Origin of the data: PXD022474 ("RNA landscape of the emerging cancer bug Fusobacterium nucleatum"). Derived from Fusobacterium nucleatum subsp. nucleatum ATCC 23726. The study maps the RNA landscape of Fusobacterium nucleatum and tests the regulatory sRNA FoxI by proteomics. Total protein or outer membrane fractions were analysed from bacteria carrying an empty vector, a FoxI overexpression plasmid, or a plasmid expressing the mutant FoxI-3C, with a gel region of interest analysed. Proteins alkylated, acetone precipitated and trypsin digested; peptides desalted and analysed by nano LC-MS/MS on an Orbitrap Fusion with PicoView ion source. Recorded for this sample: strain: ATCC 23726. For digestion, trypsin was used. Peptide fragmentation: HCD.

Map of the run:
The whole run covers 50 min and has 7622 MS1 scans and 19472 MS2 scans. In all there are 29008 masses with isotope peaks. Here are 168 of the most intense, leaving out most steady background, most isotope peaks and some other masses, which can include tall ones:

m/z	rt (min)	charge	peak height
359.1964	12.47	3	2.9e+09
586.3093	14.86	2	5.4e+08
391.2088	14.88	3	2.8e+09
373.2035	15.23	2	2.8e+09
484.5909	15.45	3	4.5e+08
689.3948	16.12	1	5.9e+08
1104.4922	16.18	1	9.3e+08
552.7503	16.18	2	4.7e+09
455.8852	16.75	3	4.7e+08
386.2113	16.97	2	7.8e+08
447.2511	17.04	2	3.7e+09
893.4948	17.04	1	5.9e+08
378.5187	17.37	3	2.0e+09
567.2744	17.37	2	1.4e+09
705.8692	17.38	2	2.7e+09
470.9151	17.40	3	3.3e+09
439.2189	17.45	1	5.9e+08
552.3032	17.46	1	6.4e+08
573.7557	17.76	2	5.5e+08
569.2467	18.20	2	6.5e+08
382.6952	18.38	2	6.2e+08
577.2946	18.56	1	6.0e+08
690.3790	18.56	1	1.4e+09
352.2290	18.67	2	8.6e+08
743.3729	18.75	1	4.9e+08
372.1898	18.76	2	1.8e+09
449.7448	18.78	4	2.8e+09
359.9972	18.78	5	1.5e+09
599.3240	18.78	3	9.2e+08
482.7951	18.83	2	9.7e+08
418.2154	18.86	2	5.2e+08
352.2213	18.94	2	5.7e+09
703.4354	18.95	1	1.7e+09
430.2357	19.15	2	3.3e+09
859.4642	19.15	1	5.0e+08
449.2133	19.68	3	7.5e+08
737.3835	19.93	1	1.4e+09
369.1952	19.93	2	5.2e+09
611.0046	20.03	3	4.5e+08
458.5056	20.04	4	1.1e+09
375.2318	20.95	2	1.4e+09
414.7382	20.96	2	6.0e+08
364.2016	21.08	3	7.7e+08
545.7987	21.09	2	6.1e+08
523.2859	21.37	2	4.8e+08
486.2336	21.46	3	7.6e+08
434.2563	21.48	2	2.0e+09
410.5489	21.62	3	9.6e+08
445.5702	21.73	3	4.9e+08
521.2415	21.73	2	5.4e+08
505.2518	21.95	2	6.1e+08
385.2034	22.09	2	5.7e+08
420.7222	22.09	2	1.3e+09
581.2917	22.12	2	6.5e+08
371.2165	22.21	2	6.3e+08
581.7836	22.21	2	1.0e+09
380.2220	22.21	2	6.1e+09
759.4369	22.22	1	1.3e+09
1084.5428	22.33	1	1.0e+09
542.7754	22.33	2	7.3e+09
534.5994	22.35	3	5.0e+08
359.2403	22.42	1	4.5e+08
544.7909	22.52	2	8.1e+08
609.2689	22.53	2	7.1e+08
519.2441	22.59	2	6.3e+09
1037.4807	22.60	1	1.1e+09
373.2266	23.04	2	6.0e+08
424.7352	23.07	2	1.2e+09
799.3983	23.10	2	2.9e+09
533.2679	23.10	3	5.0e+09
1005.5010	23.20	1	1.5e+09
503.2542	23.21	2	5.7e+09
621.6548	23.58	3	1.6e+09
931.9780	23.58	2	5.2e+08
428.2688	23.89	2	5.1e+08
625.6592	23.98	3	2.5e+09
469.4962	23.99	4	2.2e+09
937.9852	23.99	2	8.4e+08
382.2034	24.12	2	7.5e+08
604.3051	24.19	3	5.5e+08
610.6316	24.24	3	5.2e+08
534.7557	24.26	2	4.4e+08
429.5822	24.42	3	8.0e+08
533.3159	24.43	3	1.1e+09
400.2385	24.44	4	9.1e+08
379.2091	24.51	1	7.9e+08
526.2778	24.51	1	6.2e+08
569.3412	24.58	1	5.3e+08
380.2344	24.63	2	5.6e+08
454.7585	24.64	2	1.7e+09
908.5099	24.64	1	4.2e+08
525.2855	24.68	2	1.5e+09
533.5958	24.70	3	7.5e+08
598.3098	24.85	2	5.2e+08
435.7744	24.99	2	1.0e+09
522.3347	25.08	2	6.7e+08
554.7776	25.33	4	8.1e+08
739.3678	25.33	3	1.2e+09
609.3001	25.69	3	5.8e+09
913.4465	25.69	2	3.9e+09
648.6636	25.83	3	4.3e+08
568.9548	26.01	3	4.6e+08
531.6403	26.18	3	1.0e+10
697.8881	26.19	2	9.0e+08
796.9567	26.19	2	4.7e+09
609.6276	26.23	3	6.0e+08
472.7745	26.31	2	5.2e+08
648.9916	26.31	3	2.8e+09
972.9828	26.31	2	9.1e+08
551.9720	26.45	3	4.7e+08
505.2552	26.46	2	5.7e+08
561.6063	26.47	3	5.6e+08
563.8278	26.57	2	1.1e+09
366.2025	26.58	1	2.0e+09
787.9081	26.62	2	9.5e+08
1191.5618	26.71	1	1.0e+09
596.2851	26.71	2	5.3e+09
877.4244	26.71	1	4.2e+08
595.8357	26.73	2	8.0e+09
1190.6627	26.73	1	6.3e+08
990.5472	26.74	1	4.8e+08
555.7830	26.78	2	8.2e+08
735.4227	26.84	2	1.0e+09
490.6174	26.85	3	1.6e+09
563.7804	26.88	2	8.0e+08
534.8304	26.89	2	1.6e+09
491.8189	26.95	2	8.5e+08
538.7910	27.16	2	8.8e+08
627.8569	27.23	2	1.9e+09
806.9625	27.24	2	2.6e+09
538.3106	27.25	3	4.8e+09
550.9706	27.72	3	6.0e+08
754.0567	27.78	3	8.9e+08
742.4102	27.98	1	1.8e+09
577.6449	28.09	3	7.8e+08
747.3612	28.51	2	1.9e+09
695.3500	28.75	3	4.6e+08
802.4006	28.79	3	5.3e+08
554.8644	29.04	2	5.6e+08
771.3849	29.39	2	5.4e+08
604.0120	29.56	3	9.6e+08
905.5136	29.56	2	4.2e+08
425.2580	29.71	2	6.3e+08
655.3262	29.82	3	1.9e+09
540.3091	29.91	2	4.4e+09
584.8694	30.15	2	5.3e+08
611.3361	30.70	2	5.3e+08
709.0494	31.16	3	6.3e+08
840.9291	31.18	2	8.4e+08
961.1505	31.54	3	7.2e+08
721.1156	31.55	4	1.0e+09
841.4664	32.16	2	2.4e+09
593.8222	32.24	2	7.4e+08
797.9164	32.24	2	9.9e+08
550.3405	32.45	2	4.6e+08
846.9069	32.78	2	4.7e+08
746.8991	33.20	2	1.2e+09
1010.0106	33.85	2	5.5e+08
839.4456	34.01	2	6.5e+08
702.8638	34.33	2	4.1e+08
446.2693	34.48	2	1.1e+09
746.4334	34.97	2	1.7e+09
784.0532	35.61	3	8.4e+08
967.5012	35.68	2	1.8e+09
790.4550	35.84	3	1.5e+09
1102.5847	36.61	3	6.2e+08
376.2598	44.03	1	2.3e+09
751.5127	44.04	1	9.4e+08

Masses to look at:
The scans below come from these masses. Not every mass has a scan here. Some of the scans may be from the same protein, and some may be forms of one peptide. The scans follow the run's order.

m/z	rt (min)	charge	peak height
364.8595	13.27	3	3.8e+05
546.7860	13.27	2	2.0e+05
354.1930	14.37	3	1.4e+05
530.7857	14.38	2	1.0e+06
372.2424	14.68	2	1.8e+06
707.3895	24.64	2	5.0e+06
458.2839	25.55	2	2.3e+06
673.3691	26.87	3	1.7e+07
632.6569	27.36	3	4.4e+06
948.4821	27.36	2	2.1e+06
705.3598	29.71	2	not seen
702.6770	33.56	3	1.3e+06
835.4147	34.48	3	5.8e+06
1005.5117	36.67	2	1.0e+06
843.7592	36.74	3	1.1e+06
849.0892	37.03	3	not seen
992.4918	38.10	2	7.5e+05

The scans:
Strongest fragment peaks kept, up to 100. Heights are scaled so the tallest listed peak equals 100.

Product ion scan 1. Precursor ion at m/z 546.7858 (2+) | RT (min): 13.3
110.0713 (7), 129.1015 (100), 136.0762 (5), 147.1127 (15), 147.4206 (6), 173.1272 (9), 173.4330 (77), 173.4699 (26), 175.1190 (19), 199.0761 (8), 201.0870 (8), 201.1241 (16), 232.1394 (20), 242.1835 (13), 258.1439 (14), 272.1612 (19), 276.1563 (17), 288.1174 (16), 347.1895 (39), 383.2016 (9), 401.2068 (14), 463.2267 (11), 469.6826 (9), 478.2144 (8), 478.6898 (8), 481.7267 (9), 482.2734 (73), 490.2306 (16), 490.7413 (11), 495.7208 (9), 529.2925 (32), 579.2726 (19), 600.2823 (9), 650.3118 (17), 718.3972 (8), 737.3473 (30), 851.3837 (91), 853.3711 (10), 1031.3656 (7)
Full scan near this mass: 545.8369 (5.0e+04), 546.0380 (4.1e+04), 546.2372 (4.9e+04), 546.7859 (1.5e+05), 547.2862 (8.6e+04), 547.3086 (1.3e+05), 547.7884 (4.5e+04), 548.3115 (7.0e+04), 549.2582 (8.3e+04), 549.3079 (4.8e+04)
Best match: LKNSATTSDR [90%]
Annotation: 175.1190 -> y1, 242.1835 -> b2, 481.7267 -> y9-NH3++, 579.2726 -> y5, 650.3118 -> y6, 737.3473 -> y7, 851.3837 -> y8

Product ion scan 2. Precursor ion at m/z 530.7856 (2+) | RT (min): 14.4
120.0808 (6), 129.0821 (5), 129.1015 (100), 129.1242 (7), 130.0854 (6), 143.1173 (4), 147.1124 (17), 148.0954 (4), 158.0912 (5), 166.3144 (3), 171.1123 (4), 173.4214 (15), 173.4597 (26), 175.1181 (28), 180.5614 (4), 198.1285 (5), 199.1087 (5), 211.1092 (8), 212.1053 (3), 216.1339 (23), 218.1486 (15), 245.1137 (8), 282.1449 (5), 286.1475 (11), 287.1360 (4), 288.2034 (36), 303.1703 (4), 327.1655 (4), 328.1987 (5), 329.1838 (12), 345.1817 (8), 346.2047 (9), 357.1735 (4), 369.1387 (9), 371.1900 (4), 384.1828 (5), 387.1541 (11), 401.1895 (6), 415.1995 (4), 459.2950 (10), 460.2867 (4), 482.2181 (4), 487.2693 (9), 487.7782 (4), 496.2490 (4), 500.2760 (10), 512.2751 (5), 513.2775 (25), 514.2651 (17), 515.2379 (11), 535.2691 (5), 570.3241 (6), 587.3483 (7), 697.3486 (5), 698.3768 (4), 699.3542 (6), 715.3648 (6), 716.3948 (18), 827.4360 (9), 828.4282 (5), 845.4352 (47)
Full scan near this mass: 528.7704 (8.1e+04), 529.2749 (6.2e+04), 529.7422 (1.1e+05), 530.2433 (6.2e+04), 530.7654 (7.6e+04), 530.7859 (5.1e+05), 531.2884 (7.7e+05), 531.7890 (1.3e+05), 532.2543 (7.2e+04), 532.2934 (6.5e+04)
Best match: SKEEQIQAK [85%]; SKEEQLQAK [15%]
I/L variants: identical fragment masses.
Annotation for the leading candidate: 129.1015 -> y1-H2O, 130.0854 -> y1-NH3, 147.1124 -> y1, 199.1087 -> b2-NH3, 216.1339 -> b2, 218.1486 -> y2, 327.1655 -> b3-H2O, 328.1987 -> y3-H2O, 329.1838 -> y3-NH3, 345.1817 -> b3, 346.2047 -> y3, 371.1900 -> int EQI, 459.2950 -> y4, 487.2693 -> y8++, 570.3241 -> y5-NH3, 587.3483 -> y5, 697.3486 -> b6-H2O, 698.3768 -> y6-H2O, 699.3542 -> y6-NH3, 715.3648 -> b6, 716.3948 -> y6, 827.4360 -> y7-H2O, 845.4352 -> y7

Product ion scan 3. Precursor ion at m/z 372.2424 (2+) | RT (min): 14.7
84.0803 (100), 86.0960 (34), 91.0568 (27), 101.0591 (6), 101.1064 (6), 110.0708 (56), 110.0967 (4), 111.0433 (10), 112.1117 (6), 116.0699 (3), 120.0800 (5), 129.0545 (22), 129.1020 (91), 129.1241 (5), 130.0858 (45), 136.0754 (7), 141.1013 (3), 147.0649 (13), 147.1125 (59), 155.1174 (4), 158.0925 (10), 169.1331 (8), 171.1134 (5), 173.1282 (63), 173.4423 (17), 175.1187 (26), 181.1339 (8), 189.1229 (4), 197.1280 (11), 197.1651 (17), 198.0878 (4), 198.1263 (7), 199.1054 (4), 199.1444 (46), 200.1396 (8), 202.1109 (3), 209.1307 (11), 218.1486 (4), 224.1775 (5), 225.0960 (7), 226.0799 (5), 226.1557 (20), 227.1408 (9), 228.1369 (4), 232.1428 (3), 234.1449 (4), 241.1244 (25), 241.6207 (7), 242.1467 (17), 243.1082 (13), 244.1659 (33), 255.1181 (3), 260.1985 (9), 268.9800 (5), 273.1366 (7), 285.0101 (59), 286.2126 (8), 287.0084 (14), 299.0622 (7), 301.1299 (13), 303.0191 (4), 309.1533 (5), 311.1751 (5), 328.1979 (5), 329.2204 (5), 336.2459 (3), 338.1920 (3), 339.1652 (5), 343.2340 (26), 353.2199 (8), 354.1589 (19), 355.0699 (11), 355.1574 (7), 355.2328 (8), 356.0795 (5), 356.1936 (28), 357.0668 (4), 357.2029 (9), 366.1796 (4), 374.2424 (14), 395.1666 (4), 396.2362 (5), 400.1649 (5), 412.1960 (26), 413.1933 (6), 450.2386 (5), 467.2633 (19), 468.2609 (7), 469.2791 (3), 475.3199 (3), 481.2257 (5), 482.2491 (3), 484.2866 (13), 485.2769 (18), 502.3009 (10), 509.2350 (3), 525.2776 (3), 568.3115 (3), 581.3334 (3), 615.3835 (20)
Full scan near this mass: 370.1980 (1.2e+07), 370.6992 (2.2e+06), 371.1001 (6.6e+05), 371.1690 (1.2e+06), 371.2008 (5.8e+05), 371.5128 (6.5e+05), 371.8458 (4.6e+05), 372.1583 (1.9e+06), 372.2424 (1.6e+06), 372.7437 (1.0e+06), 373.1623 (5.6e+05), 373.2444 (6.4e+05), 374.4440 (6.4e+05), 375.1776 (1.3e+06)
Best match: KAGLNLK [80%]; something unlisted [20%]
Annotation: 84.0803 -> imm. K-NH3, 86.0960 -> imm. L/I, 101.1064 -> a1, 129.1020 -> y1-H2O, 130.0858 -> y1-NH3, 147.1125 -> y1, 200.1396 -> b2, 244.1659 -> y4++, 260.1985 -> y2, 353.2199 -> b4-NH3, 374.2424 -> y3, 467.2633 -> b5-NH3, 484.2866 -> b5, 615.3835 -> y6

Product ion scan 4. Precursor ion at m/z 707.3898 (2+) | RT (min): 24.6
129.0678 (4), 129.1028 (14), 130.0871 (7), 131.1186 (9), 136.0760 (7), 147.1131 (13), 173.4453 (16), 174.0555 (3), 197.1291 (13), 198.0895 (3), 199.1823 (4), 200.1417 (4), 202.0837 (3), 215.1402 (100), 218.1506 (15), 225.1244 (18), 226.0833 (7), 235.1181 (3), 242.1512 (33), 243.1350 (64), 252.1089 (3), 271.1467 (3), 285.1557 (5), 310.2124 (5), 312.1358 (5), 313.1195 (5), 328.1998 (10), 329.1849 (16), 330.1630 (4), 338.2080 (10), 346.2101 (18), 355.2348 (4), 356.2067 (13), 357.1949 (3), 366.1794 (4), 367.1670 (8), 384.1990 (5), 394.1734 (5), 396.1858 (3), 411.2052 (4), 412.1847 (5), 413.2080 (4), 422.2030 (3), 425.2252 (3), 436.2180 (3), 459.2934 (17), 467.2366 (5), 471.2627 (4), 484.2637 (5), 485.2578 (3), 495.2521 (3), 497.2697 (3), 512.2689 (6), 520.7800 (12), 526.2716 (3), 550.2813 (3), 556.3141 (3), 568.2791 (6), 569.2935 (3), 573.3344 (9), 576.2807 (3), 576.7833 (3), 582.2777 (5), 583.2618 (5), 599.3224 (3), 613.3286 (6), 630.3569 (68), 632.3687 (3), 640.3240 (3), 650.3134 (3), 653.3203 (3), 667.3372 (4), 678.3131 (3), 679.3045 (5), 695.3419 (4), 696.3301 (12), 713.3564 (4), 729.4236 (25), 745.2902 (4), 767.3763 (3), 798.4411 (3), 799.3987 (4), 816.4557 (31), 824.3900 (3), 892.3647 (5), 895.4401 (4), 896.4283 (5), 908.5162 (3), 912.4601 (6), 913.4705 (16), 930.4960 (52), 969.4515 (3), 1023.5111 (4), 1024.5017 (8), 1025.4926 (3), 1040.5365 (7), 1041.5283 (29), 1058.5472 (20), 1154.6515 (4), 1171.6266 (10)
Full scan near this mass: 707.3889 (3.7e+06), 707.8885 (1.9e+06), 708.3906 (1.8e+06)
Best match: EIIQNSVGNLQAK [99%]
Annotation: 129.1028 -> y1-H2O, 130.0871 -> y1-NH3, 147.1131 -> y1, 202.0837 -> int NS, 215.1402 -> a2, 218.1506 -> y2, 225.1244 -> b2-H2O, 242.1512 -> int IQ, 243.1350 -> b2, 285.1557 -> int GNL, 328.1998 -> y3-H2O, 329.1849 -> y3-NH3, 338.2080 -> b3-H2O, 346.2101 -> y3, 355.2348 -> int IIQ, 459.2934 -> y4, 520.7800 -> y10-H2O++, 556.3141 -> y5-NH3, 573.3344 -> y5, 613.3286 -> y6-NH3, 630.3569 -> y6, 667.3372 -> b6-H2O, 729.4236 -> y7, 798.4411 -> y8-H2O, 816.4557 -> y8, 913.4705 -> y9-NH3, 930.4960 -> y9, 1040.5365 -> y10-H2O, 1041.5283 -> y10-NH3, 1058.5472 -> y10, 1171.6266 -> y11

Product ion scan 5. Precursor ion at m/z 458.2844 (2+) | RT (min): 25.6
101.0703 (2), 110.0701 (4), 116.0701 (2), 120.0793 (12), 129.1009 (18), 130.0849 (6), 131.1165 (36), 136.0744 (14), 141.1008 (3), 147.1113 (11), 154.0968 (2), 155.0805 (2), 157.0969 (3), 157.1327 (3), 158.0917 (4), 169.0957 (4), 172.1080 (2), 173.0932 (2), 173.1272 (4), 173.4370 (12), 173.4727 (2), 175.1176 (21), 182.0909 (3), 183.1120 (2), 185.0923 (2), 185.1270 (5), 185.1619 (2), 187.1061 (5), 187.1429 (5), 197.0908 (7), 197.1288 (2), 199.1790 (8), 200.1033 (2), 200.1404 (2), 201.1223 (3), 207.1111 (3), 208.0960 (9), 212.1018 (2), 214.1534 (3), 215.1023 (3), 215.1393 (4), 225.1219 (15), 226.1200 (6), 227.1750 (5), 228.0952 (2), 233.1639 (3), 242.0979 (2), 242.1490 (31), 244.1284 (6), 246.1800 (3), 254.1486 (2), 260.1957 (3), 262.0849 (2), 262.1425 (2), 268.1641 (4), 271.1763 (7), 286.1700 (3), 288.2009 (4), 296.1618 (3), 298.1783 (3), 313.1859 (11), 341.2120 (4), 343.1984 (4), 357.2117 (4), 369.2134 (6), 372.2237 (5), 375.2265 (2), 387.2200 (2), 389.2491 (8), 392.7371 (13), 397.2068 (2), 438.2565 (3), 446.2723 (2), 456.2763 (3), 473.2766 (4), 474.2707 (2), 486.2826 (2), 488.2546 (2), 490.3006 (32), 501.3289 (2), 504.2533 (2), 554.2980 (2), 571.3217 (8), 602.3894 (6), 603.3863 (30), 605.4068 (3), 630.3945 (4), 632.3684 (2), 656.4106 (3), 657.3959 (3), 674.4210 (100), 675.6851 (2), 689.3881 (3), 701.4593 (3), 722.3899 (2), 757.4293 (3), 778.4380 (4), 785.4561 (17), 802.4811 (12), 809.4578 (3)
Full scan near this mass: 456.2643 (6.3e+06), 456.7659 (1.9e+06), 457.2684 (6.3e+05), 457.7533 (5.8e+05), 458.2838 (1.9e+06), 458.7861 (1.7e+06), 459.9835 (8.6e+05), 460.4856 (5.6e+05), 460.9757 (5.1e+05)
Best match: LQAITTLR [99%]
Annotation: 101.0703 -> imm. Q, 157.1327 -> int AI-CO, 158.0917 -> y1-NH3, 172.1080 -> int QA-CO, 175.1176 -> y1, 185.1270 -> int AI, 187.1429 -> int IT-CO, 197.1288 -> int IT-H2O, 200.1033 -> int QA, 214.1534 -> a2, 215.1393 -> int IT, 225.1219 -> b2-NH3, 242.1490 -> b2, 271.1763 -> y2-NH3, 288.2009 -> y2, 296.1618 -> b3-NH3, 313.1859 -> b3, 372.2237 -> y3-NH3, 387.2200 -> int AITT, 389.2491 -> y3, 392.7371 -> y7-H2O++, 473.2766 -> y4-NH3, 490.3006 -> y4, 603.3863 -> y5, 656.4106 -> y6-H2O, 657.3959 -> y6-NH3, 674.4210 -> y6, 785.4561 -> y7-NH3, 802.4811 -> y7

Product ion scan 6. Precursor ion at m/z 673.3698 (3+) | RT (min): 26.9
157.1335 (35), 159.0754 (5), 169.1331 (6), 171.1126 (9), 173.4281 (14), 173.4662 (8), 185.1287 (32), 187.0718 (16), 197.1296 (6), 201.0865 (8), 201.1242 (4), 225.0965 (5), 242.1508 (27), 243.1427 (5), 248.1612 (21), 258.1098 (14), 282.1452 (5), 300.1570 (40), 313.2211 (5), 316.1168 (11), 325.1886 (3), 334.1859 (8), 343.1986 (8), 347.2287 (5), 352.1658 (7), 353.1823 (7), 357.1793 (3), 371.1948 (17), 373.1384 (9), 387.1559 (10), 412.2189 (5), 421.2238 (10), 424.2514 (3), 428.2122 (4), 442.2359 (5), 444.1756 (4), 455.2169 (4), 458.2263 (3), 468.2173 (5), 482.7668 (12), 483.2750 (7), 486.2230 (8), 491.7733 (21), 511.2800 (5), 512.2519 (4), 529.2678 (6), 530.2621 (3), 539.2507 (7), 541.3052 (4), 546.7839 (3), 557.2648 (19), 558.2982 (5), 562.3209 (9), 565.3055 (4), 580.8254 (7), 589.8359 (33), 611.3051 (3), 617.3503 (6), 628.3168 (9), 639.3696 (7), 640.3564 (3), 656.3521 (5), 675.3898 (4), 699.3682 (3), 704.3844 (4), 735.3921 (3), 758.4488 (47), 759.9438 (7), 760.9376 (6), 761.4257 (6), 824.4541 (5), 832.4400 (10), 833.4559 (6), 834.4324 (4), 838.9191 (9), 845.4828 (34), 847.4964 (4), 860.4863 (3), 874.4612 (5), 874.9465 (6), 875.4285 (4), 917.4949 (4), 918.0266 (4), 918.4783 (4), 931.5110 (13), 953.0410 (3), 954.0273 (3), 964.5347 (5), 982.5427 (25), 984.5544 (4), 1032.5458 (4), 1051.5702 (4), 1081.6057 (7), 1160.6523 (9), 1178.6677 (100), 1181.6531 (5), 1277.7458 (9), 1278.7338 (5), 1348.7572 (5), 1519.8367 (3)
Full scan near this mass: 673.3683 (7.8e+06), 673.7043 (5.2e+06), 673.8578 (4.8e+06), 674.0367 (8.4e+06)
Best match: IADAEGLAVPVHSPVSGAVTK [99%]
Annotation: 157.1335 -> a2, 169.1331 -> int VP-CO, 171.1126 -> int GL, 185.1287 -> b2, 187.0718 -> int AD, 197.1296 -> int VP, 201.0865 -> int AE, 201.1242 -> y4-NH3++, 242.1508 -> int GLA, 248.1612 -> y2, 258.1098 -> int ADA, 282.1452 -> b3-H2O, 300.1570 -> b3, 316.1168 -> int DAE, 343.1986 -> a4, 347.2287 -> y3, 353.1823 -> b4-H2O, 371.1948 -> b4, 373.1384 -> int DAEG, 387.1559 -> int ADAE, 412.2189 -> int PVSGA, 421.2238 -> int PVHS, 482.7668 -> y10-H2O++, 491.7733 -> y10++, 529.2678 -> a6, 539.2507 -> b6-H2O, 541.3052 -> y11++, 557.2648 -> b6, 562.3209 -> y6, 580.8254 -> y12-H2O++, 589.8359 -> y12++, 639.3696 -> y13++, 758.4488 -> y8, 759.9438 -> y16++, 824.4541 -> y17++, 845.4828 -> y9, 917.4949 -> y19++, 964.5347 -> y10-H2O, 982.5427 -> y10, 1081.6057 -> y11, 1160.6523 -> y12-H2O, 1178.6677 -> y12, 1277.7458 -> y13, 1348.7572 -> y14

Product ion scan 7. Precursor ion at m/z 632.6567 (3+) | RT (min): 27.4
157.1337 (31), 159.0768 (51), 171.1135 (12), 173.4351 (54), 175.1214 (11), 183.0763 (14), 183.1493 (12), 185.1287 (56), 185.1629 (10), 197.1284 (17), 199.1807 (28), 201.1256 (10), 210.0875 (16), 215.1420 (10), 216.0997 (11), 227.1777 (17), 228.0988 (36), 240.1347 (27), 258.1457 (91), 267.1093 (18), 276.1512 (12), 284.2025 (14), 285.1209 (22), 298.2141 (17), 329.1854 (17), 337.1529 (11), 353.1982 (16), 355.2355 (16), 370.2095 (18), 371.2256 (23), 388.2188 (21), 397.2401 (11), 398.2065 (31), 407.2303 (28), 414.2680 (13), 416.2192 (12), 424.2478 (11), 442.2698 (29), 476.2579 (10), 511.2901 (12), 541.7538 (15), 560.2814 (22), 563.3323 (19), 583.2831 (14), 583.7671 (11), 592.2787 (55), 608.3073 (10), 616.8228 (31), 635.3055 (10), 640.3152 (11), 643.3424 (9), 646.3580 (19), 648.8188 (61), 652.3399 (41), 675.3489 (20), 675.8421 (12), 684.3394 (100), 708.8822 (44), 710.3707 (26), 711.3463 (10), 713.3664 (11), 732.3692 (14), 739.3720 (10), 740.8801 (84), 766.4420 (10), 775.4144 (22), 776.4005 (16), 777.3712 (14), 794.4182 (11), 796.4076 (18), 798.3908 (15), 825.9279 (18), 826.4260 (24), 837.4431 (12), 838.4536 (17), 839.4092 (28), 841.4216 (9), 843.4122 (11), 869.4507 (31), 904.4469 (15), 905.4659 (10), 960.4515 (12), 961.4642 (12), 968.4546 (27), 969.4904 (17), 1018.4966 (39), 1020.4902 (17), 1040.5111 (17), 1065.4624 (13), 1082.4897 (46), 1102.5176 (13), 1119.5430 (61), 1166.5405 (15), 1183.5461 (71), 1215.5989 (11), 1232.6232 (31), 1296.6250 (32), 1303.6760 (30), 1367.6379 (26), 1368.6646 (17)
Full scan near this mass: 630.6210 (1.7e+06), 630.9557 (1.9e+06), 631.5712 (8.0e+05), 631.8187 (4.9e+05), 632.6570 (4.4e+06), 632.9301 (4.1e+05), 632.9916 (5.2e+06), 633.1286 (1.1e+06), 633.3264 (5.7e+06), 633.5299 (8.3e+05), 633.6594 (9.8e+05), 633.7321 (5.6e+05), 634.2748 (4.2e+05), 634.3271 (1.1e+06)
Best match: GTSGLLALTNEEM(+15.99)RPYK [99%]
Annotation: 159.0768 -> b2, 228.0988 -> b3-H2O, 240.1347 -> int SGL-H2O, 258.1457 -> int SGL, 285.1209 -> b4-H2O, 298.2141 -> int LLA, 329.1854 -> int LTN, 355.2355 -> int GLLA, 388.2188 -> a5, 398.2065 -> b5-H2O, 407.2303 -> y3, 416.2192 -> b5, 511.2901 -> b6-H2O, 541.7538 -> y8++, 560.2814 -> y9-CH4SO++, 563.3323 -> y4, 583.7671 -> y9-NH3++, 592.2787 -> y9++, 616.8228 -> y10-CH4SO++, 640.3152 -> y10-NH3++, 648.8188 -> y10++, 652.3399 -> y11-CH4SO++, 684.3394 -> y11++, 708.8822 -> y12-CH4SO++, 710.3707 -> y5, 732.3692 -> y12-NH3++, 740.8801 -> y12++, 775.4144 -> y6-CH4SO, 825.9279 -> y14++, 826.4260 -> y14++ isotope, 839.4092 -> y6, 869.4507 -> y15++, 968.4546 -> y7, 1018.4966 -> y8-CH4SO, 1065.4624 -> y8-NH3, 1082.4897 -> y8, 1119.5430 -> y9-CH4SO, 1183.5461 -> y9, 1296.6250 -> y10, 1303.6760 -> y11-CH4SO

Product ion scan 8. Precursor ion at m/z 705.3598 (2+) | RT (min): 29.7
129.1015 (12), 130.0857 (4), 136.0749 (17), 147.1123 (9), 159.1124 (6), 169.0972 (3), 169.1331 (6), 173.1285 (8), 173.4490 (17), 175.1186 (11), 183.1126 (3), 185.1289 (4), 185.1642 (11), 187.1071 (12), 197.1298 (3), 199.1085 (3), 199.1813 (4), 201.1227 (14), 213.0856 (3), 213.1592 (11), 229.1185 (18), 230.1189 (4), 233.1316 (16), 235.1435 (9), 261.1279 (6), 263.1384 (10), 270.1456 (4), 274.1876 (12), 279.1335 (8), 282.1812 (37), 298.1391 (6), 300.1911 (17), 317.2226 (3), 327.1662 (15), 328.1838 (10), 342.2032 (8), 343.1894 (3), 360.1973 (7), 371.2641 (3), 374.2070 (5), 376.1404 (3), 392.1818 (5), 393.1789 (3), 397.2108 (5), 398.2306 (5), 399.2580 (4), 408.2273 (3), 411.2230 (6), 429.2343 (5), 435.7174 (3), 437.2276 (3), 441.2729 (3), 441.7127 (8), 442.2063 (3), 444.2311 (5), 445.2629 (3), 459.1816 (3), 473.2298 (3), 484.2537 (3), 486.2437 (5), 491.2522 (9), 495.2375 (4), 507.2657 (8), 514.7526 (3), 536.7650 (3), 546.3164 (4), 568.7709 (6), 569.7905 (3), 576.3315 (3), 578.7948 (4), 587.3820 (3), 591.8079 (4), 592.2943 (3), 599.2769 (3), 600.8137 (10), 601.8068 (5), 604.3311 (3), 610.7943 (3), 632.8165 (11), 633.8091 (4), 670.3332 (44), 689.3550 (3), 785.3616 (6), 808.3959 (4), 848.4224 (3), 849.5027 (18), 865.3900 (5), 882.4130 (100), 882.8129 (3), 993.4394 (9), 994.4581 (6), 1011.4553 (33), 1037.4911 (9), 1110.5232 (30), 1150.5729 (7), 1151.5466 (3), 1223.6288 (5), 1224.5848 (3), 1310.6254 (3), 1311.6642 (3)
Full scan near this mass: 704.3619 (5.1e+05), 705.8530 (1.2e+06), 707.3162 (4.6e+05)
Best match: VSIVEPDYFANR [99%]
Annotation: 136.0749 -> imm. Y, 159.1124 -> a2, 169.0972 -> b2-H2O, 173.1285 -> int SI-CO, 175.1186 -> y1, 183.1126 -> int SI-H2O, 185.1642 -> int IV-CO, 187.1071 -> b2, 201.1227 -> int SI, 213.0856 -> int PD, 213.1592 -> int IV, 229.1185 -> int VE, 282.1812 -> b3-H2O, 300.1911 -> b3, 342.2032 -> int IVE, 360.1973 -> y3, 371.2641 -> a4, 393.1789 -> y6++, 399.2580 -> b4, 429.2343 -> int SIVE, 441.7127 -> y7++, 507.2657 -> y4, 670.3332 -> y5, 785.3616 -> y6, 865.3900 -> y7-NH3, 882.4130 -> y7, 993.4394 -> y8-H2O, 1011.4553 -> y8, 1110.5232 -> y9, 1223.6288 -> y10, 1310.6254 -> y11

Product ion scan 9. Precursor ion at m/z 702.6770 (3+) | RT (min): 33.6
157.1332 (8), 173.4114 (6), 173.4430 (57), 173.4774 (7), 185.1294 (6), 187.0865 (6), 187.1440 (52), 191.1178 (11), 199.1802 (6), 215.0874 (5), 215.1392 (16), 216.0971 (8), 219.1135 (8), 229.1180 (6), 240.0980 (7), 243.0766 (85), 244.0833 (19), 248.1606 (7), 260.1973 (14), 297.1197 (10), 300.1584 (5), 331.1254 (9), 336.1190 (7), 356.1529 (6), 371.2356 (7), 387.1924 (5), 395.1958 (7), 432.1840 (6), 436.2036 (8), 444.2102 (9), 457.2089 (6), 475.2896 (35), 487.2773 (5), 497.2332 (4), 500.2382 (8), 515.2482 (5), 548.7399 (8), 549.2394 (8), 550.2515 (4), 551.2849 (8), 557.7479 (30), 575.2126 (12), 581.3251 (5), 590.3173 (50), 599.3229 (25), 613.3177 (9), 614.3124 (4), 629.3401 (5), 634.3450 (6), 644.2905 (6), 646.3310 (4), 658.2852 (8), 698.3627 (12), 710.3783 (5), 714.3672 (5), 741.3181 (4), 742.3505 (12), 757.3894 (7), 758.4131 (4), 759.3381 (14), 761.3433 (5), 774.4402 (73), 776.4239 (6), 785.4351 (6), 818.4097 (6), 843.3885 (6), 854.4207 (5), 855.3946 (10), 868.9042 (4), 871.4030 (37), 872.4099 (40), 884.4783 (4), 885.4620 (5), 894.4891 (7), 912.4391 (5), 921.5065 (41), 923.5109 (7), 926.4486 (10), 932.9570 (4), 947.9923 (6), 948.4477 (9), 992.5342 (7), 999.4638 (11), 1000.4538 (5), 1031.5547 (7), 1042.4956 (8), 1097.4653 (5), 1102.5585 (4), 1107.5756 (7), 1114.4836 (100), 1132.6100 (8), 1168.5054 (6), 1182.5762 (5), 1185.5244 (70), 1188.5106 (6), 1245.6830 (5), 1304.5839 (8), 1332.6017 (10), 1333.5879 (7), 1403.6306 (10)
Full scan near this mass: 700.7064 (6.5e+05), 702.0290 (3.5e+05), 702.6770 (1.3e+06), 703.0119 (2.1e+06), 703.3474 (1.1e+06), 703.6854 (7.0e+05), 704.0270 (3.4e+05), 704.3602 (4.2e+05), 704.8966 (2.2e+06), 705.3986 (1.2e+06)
Best match: LQKYDSYTDAYNALLDGR [80%]; something unlisted [20%]
Annotation: 500.2382 -> b8++, 548.7399 -> b9-H2O++, 549.2394 -> b9-NH3++, 557.7479 -> b9++, 758.4131 -> y7, 868.9042 -> y15++, 871.4030 -> b15-H2O++, 932.9570 -> y16++, 992.5342 -> y9, 999.4638 -> b8, 1097.4653 -> b9-NH3, 1114.4836 -> b9, 1168.5054 -> b10-NH3, 1185.5244 -> b10

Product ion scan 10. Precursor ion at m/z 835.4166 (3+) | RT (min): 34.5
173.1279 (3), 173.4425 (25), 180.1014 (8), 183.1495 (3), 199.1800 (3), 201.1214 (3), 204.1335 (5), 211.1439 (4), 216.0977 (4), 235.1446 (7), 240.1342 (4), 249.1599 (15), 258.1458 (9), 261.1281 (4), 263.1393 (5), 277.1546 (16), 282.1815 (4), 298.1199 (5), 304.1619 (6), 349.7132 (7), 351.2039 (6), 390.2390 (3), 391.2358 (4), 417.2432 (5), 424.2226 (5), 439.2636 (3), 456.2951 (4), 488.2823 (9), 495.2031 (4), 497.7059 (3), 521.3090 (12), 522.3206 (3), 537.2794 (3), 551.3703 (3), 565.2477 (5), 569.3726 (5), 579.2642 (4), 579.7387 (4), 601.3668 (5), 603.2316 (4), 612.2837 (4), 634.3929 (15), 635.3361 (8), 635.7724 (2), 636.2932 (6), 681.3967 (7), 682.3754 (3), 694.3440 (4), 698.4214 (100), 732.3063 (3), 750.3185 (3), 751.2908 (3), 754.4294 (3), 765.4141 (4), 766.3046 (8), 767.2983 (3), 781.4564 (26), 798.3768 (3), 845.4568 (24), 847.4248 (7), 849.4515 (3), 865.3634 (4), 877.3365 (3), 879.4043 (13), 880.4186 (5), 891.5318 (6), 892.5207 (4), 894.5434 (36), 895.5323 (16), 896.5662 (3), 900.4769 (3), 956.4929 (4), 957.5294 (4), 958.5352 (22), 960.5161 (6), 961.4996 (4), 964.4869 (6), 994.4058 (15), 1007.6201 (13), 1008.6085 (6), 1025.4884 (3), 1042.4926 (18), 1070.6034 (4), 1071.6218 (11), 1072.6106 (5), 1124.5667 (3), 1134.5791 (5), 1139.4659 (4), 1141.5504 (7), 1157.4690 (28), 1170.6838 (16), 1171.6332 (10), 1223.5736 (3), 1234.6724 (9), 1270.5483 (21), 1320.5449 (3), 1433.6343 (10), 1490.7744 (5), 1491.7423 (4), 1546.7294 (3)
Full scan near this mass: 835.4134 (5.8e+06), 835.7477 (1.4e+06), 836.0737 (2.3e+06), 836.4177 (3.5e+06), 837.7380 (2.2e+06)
Best match: VYEKDN(+0.98)DEYIYILM(+15.99)PLALRE [75%]; something unlisted [25%]
Annotation: 235.1446 -> a2, 263.1393 -> b2, 282.1815 -> int PLA, 304.1619 -> y2, 349.7132 -> y6++, 390.2390 -> int IYI, 417.2432 -> y3, 488.2823 -> y4, 497.7059 -> b8++, 551.3703 -> int PLALR, 601.3668 -> y5, 635.7724 -> b10++, 681.3967 -> y6-NH3, 698.4214 -> y6, 732.3063 -> b6-H2O, 750.3185 -> b6, 781.4564 -> y7-CH4SO, 845.4568 -> y7, 865.3634 -> b7, 894.5434 -> y8-CH4SO, 958.5352 -> y8, 994.4058 -> b8, 1007.6201 -> y9-CH4SO, 1071.6218 -> y9, 1139.4659 -> b9-H2O, 1157.4690 -> b9, 1170.6838 -> y10-CH4SO, 1234.6724 -> y10, 1270.5483 -> b10, 1433.6343 -> b11

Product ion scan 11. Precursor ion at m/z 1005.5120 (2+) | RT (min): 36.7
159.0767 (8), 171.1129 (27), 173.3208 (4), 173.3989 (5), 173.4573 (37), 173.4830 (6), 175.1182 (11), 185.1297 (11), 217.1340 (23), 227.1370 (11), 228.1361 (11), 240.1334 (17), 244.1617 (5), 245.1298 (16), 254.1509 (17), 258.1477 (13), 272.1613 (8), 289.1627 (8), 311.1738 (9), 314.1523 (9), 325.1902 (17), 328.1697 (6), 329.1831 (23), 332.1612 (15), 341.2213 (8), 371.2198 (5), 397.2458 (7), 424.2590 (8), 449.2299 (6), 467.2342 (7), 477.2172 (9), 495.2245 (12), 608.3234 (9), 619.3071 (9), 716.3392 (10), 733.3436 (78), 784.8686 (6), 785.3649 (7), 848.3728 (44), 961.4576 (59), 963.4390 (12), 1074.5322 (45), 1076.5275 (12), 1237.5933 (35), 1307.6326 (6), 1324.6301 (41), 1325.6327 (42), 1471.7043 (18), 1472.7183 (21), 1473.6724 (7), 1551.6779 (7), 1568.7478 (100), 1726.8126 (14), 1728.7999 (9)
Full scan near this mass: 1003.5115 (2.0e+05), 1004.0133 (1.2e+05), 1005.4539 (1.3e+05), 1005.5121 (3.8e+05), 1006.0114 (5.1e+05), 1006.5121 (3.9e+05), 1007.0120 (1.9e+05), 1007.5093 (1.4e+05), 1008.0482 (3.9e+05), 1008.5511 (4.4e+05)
Best match: VAIGTPFSYILDNC(+57.02)GINR [99%]
Annotation: 159.0767 -> int GT, 171.1129 -> b2, 175.1182 -> y1, 185.1297 -> int AI, 217.1340 -> int PF-CO, 228.1361 -> int IN, 245.1298 -> int PF, 254.1509 -> int IGT-H2O, 272.1613 -> int IGT, 289.1627 -> y2, 314.1523 -> int PFS-H2O, 332.1612 -> int PFS, 341.2213 -> b4, 424.2590 -> b5-H2O, 495.2245 -> int PFSY, 619.3071 -> y5, 733.3436 -> y6, 784.8686 -> y13++, 785.3649 -> y13++ isotope, 848.3728 -> y7, 961.4576 -> y8, 1074.5322 -> y9, 1237.5933 -> y10, 1324.6301 -> y11, 1325.6327 -> y11 isotope, 1471.7043 -> y12, 1472.7183 -> y12 isotope, 1568.7478 -> y13, 1726.8126 -> y15

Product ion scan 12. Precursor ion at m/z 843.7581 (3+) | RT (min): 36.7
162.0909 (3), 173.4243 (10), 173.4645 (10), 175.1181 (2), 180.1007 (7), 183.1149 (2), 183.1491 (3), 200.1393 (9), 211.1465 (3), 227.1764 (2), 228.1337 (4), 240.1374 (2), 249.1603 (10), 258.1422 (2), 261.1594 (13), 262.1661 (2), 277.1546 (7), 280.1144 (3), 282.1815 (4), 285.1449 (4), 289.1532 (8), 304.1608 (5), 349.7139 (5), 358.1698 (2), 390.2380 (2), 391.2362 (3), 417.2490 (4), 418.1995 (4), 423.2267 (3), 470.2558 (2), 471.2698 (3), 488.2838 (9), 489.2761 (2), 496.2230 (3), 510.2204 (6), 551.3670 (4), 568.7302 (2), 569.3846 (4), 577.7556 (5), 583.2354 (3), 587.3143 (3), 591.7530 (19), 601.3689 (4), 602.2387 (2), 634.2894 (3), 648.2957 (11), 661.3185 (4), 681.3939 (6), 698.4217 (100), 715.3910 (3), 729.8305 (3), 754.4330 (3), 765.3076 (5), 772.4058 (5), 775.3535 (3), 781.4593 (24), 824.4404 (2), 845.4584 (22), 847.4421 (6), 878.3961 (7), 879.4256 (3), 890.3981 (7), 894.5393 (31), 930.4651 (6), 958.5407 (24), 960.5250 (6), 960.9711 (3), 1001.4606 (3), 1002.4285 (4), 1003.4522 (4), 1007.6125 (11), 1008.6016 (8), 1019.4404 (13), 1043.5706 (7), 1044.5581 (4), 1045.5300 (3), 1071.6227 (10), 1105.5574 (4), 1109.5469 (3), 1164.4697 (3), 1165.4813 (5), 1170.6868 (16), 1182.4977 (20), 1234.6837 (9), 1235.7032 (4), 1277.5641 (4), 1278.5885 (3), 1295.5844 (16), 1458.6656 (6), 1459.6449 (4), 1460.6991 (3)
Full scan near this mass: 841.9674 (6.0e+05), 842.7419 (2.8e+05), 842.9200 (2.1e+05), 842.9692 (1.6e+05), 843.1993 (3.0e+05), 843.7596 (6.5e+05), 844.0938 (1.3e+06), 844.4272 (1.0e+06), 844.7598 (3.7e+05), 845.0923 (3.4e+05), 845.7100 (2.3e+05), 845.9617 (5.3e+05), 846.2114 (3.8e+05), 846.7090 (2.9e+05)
Best match: (+26.02)-VYEKDNDEYIYILM(+15.99)PLALRE [55%]; something unlisted [45%]
Annotation: 183.1491 -> int PL-CO, 211.1465 -> int PL, 227.1764 -> int IL, 249.1603 -> int YI-CO, 261.1594 -> a2, 277.1546 -> int YI, 282.1815 -> int PLA, 289.1532 -> b2, 304.1608 -> y2, 349.7139 -> y6++, 390.2380 -> int IYI, 391.2362 -> y7-CH4SO++, 417.2490 -> y3, 418.1995 -> b3, 423.2267 -> y7++, 488.2838 -> y4, 510.2204 -> b8++, 551.3670 -> int PLALR, 583.2354 -> b9-NH3++, 591.7530 -> b9++, 601.3689 -> y5, 648.2957 -> b10++, 661.3185 -> b5, 681.3939 -> y6-NH3, 698.4217 -> y6, 729.8305 -> b11++, 775.3535 -> b6, 781.4593 -> y7-CH4SO, 845.4584 -> y7, 890.3981 -> b7, 894.5393 -> y8-CH4SO, 958.5407 -> y8, 1019.4404 -> b8, 1071.6227 -> y9, 1164.4697 -> b9-H2O, 1165.4813 -> b9-NH3, 1170.6868 -> y10-CH4SO, 1182.4977 -> b9, 1234.6837 -> y10, 1277.5641 -> b10-H2O, 1295.5844 -> b10, 1458.6656 -> b11

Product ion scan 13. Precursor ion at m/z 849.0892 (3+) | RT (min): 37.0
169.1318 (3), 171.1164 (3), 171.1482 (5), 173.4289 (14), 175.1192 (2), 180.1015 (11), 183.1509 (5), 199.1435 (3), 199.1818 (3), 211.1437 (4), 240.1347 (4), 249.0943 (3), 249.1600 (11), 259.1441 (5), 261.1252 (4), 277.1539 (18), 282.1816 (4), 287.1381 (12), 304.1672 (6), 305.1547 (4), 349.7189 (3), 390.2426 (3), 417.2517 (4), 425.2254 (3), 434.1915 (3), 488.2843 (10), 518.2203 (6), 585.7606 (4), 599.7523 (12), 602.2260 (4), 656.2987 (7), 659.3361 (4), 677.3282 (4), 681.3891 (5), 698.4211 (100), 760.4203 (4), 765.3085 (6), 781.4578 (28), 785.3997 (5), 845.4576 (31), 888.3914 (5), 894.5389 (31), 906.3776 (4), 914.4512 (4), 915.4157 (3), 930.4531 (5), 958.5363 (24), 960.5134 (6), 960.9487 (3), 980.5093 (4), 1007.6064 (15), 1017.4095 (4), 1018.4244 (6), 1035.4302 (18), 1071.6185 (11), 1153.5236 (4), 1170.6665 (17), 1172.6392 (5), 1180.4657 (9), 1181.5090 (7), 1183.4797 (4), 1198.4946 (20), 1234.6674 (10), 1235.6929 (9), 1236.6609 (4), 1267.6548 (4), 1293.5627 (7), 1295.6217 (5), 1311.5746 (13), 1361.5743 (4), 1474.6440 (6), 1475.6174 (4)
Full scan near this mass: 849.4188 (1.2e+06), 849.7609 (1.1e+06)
Best match: (+42.01)-VYEKDNDEYIYILM(+15.99)PLALRE [70%]; something unlisted [30%]
Annotation: 183.1509 -> int PL-CO, 211.1437 -> int PL, 261.1252 -> int LM(+15.99), 277.1539 -> a2, 282.1816 -> int PLA, 287.1381 -> b2-H2O, 304.1672 -> y2, 305.1547 -> b2, 349.7189 -> y6++, 390.2426 -> int IYI, 417.2517 -> y3, 434.1915 -> b3, 488.2843 -> y4, 518.2203 -> b8++, 599.7523 -> b9++, 656.2987 -> b10++, 681.3891 -> y6-NH3, 698.4211 -> y6, 781.4578 -> y7-CH4SO, 845.4576 -> y7, 894.5389 -> y8-CH4SO, 906.3776 -> b7, 915.4157 -> b14-H2O++, 958.5363 -> y8, 1017.4095 -> b8-H2O, 1035.4302 -> b8, 1071.6185 -> y9, 1180.4657 -> b9-H2O, 1198.4946 -> b9, 1234.6674 -> y10, 1293.5627 -> b10-H2O, 1311.5746 -> b10, 1474.6440 -> b11

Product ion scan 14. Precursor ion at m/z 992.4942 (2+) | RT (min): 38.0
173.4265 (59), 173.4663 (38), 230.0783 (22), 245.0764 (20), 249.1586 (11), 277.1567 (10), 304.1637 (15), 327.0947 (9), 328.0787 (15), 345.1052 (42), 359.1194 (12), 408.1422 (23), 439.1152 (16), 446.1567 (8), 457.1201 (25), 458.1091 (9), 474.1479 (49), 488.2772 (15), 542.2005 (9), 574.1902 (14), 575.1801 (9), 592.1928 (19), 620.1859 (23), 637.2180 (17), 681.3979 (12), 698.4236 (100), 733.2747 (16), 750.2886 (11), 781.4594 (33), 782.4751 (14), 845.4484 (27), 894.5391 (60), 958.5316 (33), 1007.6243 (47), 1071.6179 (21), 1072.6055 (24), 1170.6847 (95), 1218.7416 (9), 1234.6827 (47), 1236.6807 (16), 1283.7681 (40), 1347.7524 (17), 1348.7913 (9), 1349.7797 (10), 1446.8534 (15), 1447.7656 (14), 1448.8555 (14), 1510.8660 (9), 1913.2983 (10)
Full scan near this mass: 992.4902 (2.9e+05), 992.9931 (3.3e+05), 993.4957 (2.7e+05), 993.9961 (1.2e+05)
Best match: DNDEYIYILM(+15.99)PLALRE [99%]
Annotation: 230.0783 -> b2, 245.0764 -> int DE, 304.1637 -> y2, 327.0947 -> b3-H2O, 328.0787 -> b3-NH3, 345.1052 -> b3, 359.1194 -> int NDE, 408.1422 -> int DEY, 457.1201 -> b4-NH3, 474.1479 -> b4, 488.2772 -> y4, 620.1859 -> b5-NH3, 637.2180 -> b5, 681.3979 -> y6-NH3, 698.4236 -> y6, 733.2747 -> b6-NH3, 750.2886 -> b6, 781.4594 -> y7-CH4SO, 845.4484 -> y7, 894.5391 -> y8-CH4SO, 958.5316 -> y8, 1007.6243 -> y9-CH4SO, 1071.6179 -> y9, 1170.6847 -> y10-CH4SO, 1234.6827 -> y10, 1283.7681 -> y11-CH4SO, 1347.7524 -> y11

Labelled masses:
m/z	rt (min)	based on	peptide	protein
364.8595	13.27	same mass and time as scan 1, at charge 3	LKNSATTSDR	Autotransporter beta-domain protein (D5RDJ8)
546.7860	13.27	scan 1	LKNSATTSDR	Autotransporter beta-domain protein (D5RDJ8)
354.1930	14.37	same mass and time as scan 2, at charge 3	SKEEQIQAK	Autotransporter beta-domain protein (D5RDJ8)
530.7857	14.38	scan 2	SKEEQIQAK	Autotransporter beta-domain protein (D5RDJ8)
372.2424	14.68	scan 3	KAGLNLK (uncertain)	Aminotransferase, class I/II (D5RAL3), if the peptide is right
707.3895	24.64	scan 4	EIIQNSVGNLQAK	Autotransporter beta-domain protein (D5RDJ8)
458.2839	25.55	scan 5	LQAITTLR	Aminotransferase, class I/II (D5RAL3)
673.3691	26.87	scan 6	IADAEGLAVPVHSPVSGAVTK	rnfC
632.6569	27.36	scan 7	GTSGLLALTNEEM(+15.99)RPYK	rnfC
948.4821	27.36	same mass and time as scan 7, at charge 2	GTSGLLALTNEEM(+15.99)RPYK	rnfC
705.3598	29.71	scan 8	VSIVEPDYFANR	Aminotransferase, class I/II (D5RAL3)
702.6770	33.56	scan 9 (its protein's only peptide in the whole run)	LQKYDSYTDAYNALLDGR (uncertain)	Amino acid ABC transporter substrate-binding protein (A0A3P1VTL3), if the peptide is right (rests on one peptide)
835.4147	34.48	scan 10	VYEKDN(+0.98)DEYIYILM(+15.99)PLALRE (uncertain)	dnaN, if the peptide is right
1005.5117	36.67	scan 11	VAIGTPFSYILDNC(+57.02)GINR	rnfC
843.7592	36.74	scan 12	(+26.02)-VYEKDNDEYIYILM(+15.99)PLALRE (uncertain)	dnaN, if the peptide is right
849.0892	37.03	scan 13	(+42.01)-VYEKDNDEYIYILM(+15.99)PLALRE (uncertain)	dnaN, if the peptide is right
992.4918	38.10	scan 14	DNDEYIYILM(+15.99)PLALRE	dnaN

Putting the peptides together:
- Scans 1, 2 and 4: 3 peptides of Autotransporter beta-domain protein (HMPREF0397_1283, D5RDJ8). These scans cover residues 48-60, 157-166 and 2152-2160 of its 2368 residues.
- Scans 5 and 8: 2 peptides of Aminotransferase, class I/II (HMPREF0397_0248, D5RAL3). These scans cover residues 126-137 and 274-281 of its 403 residues. Scan 3 may belong here too.
- Scans 6, 7 and 11: 3 peptides of Ion-translocating oxidoreductase complex subunit C (rnfC, D5RF80). These scans cover residues 67-87, 306-323 and 350-366 of its 441 residues.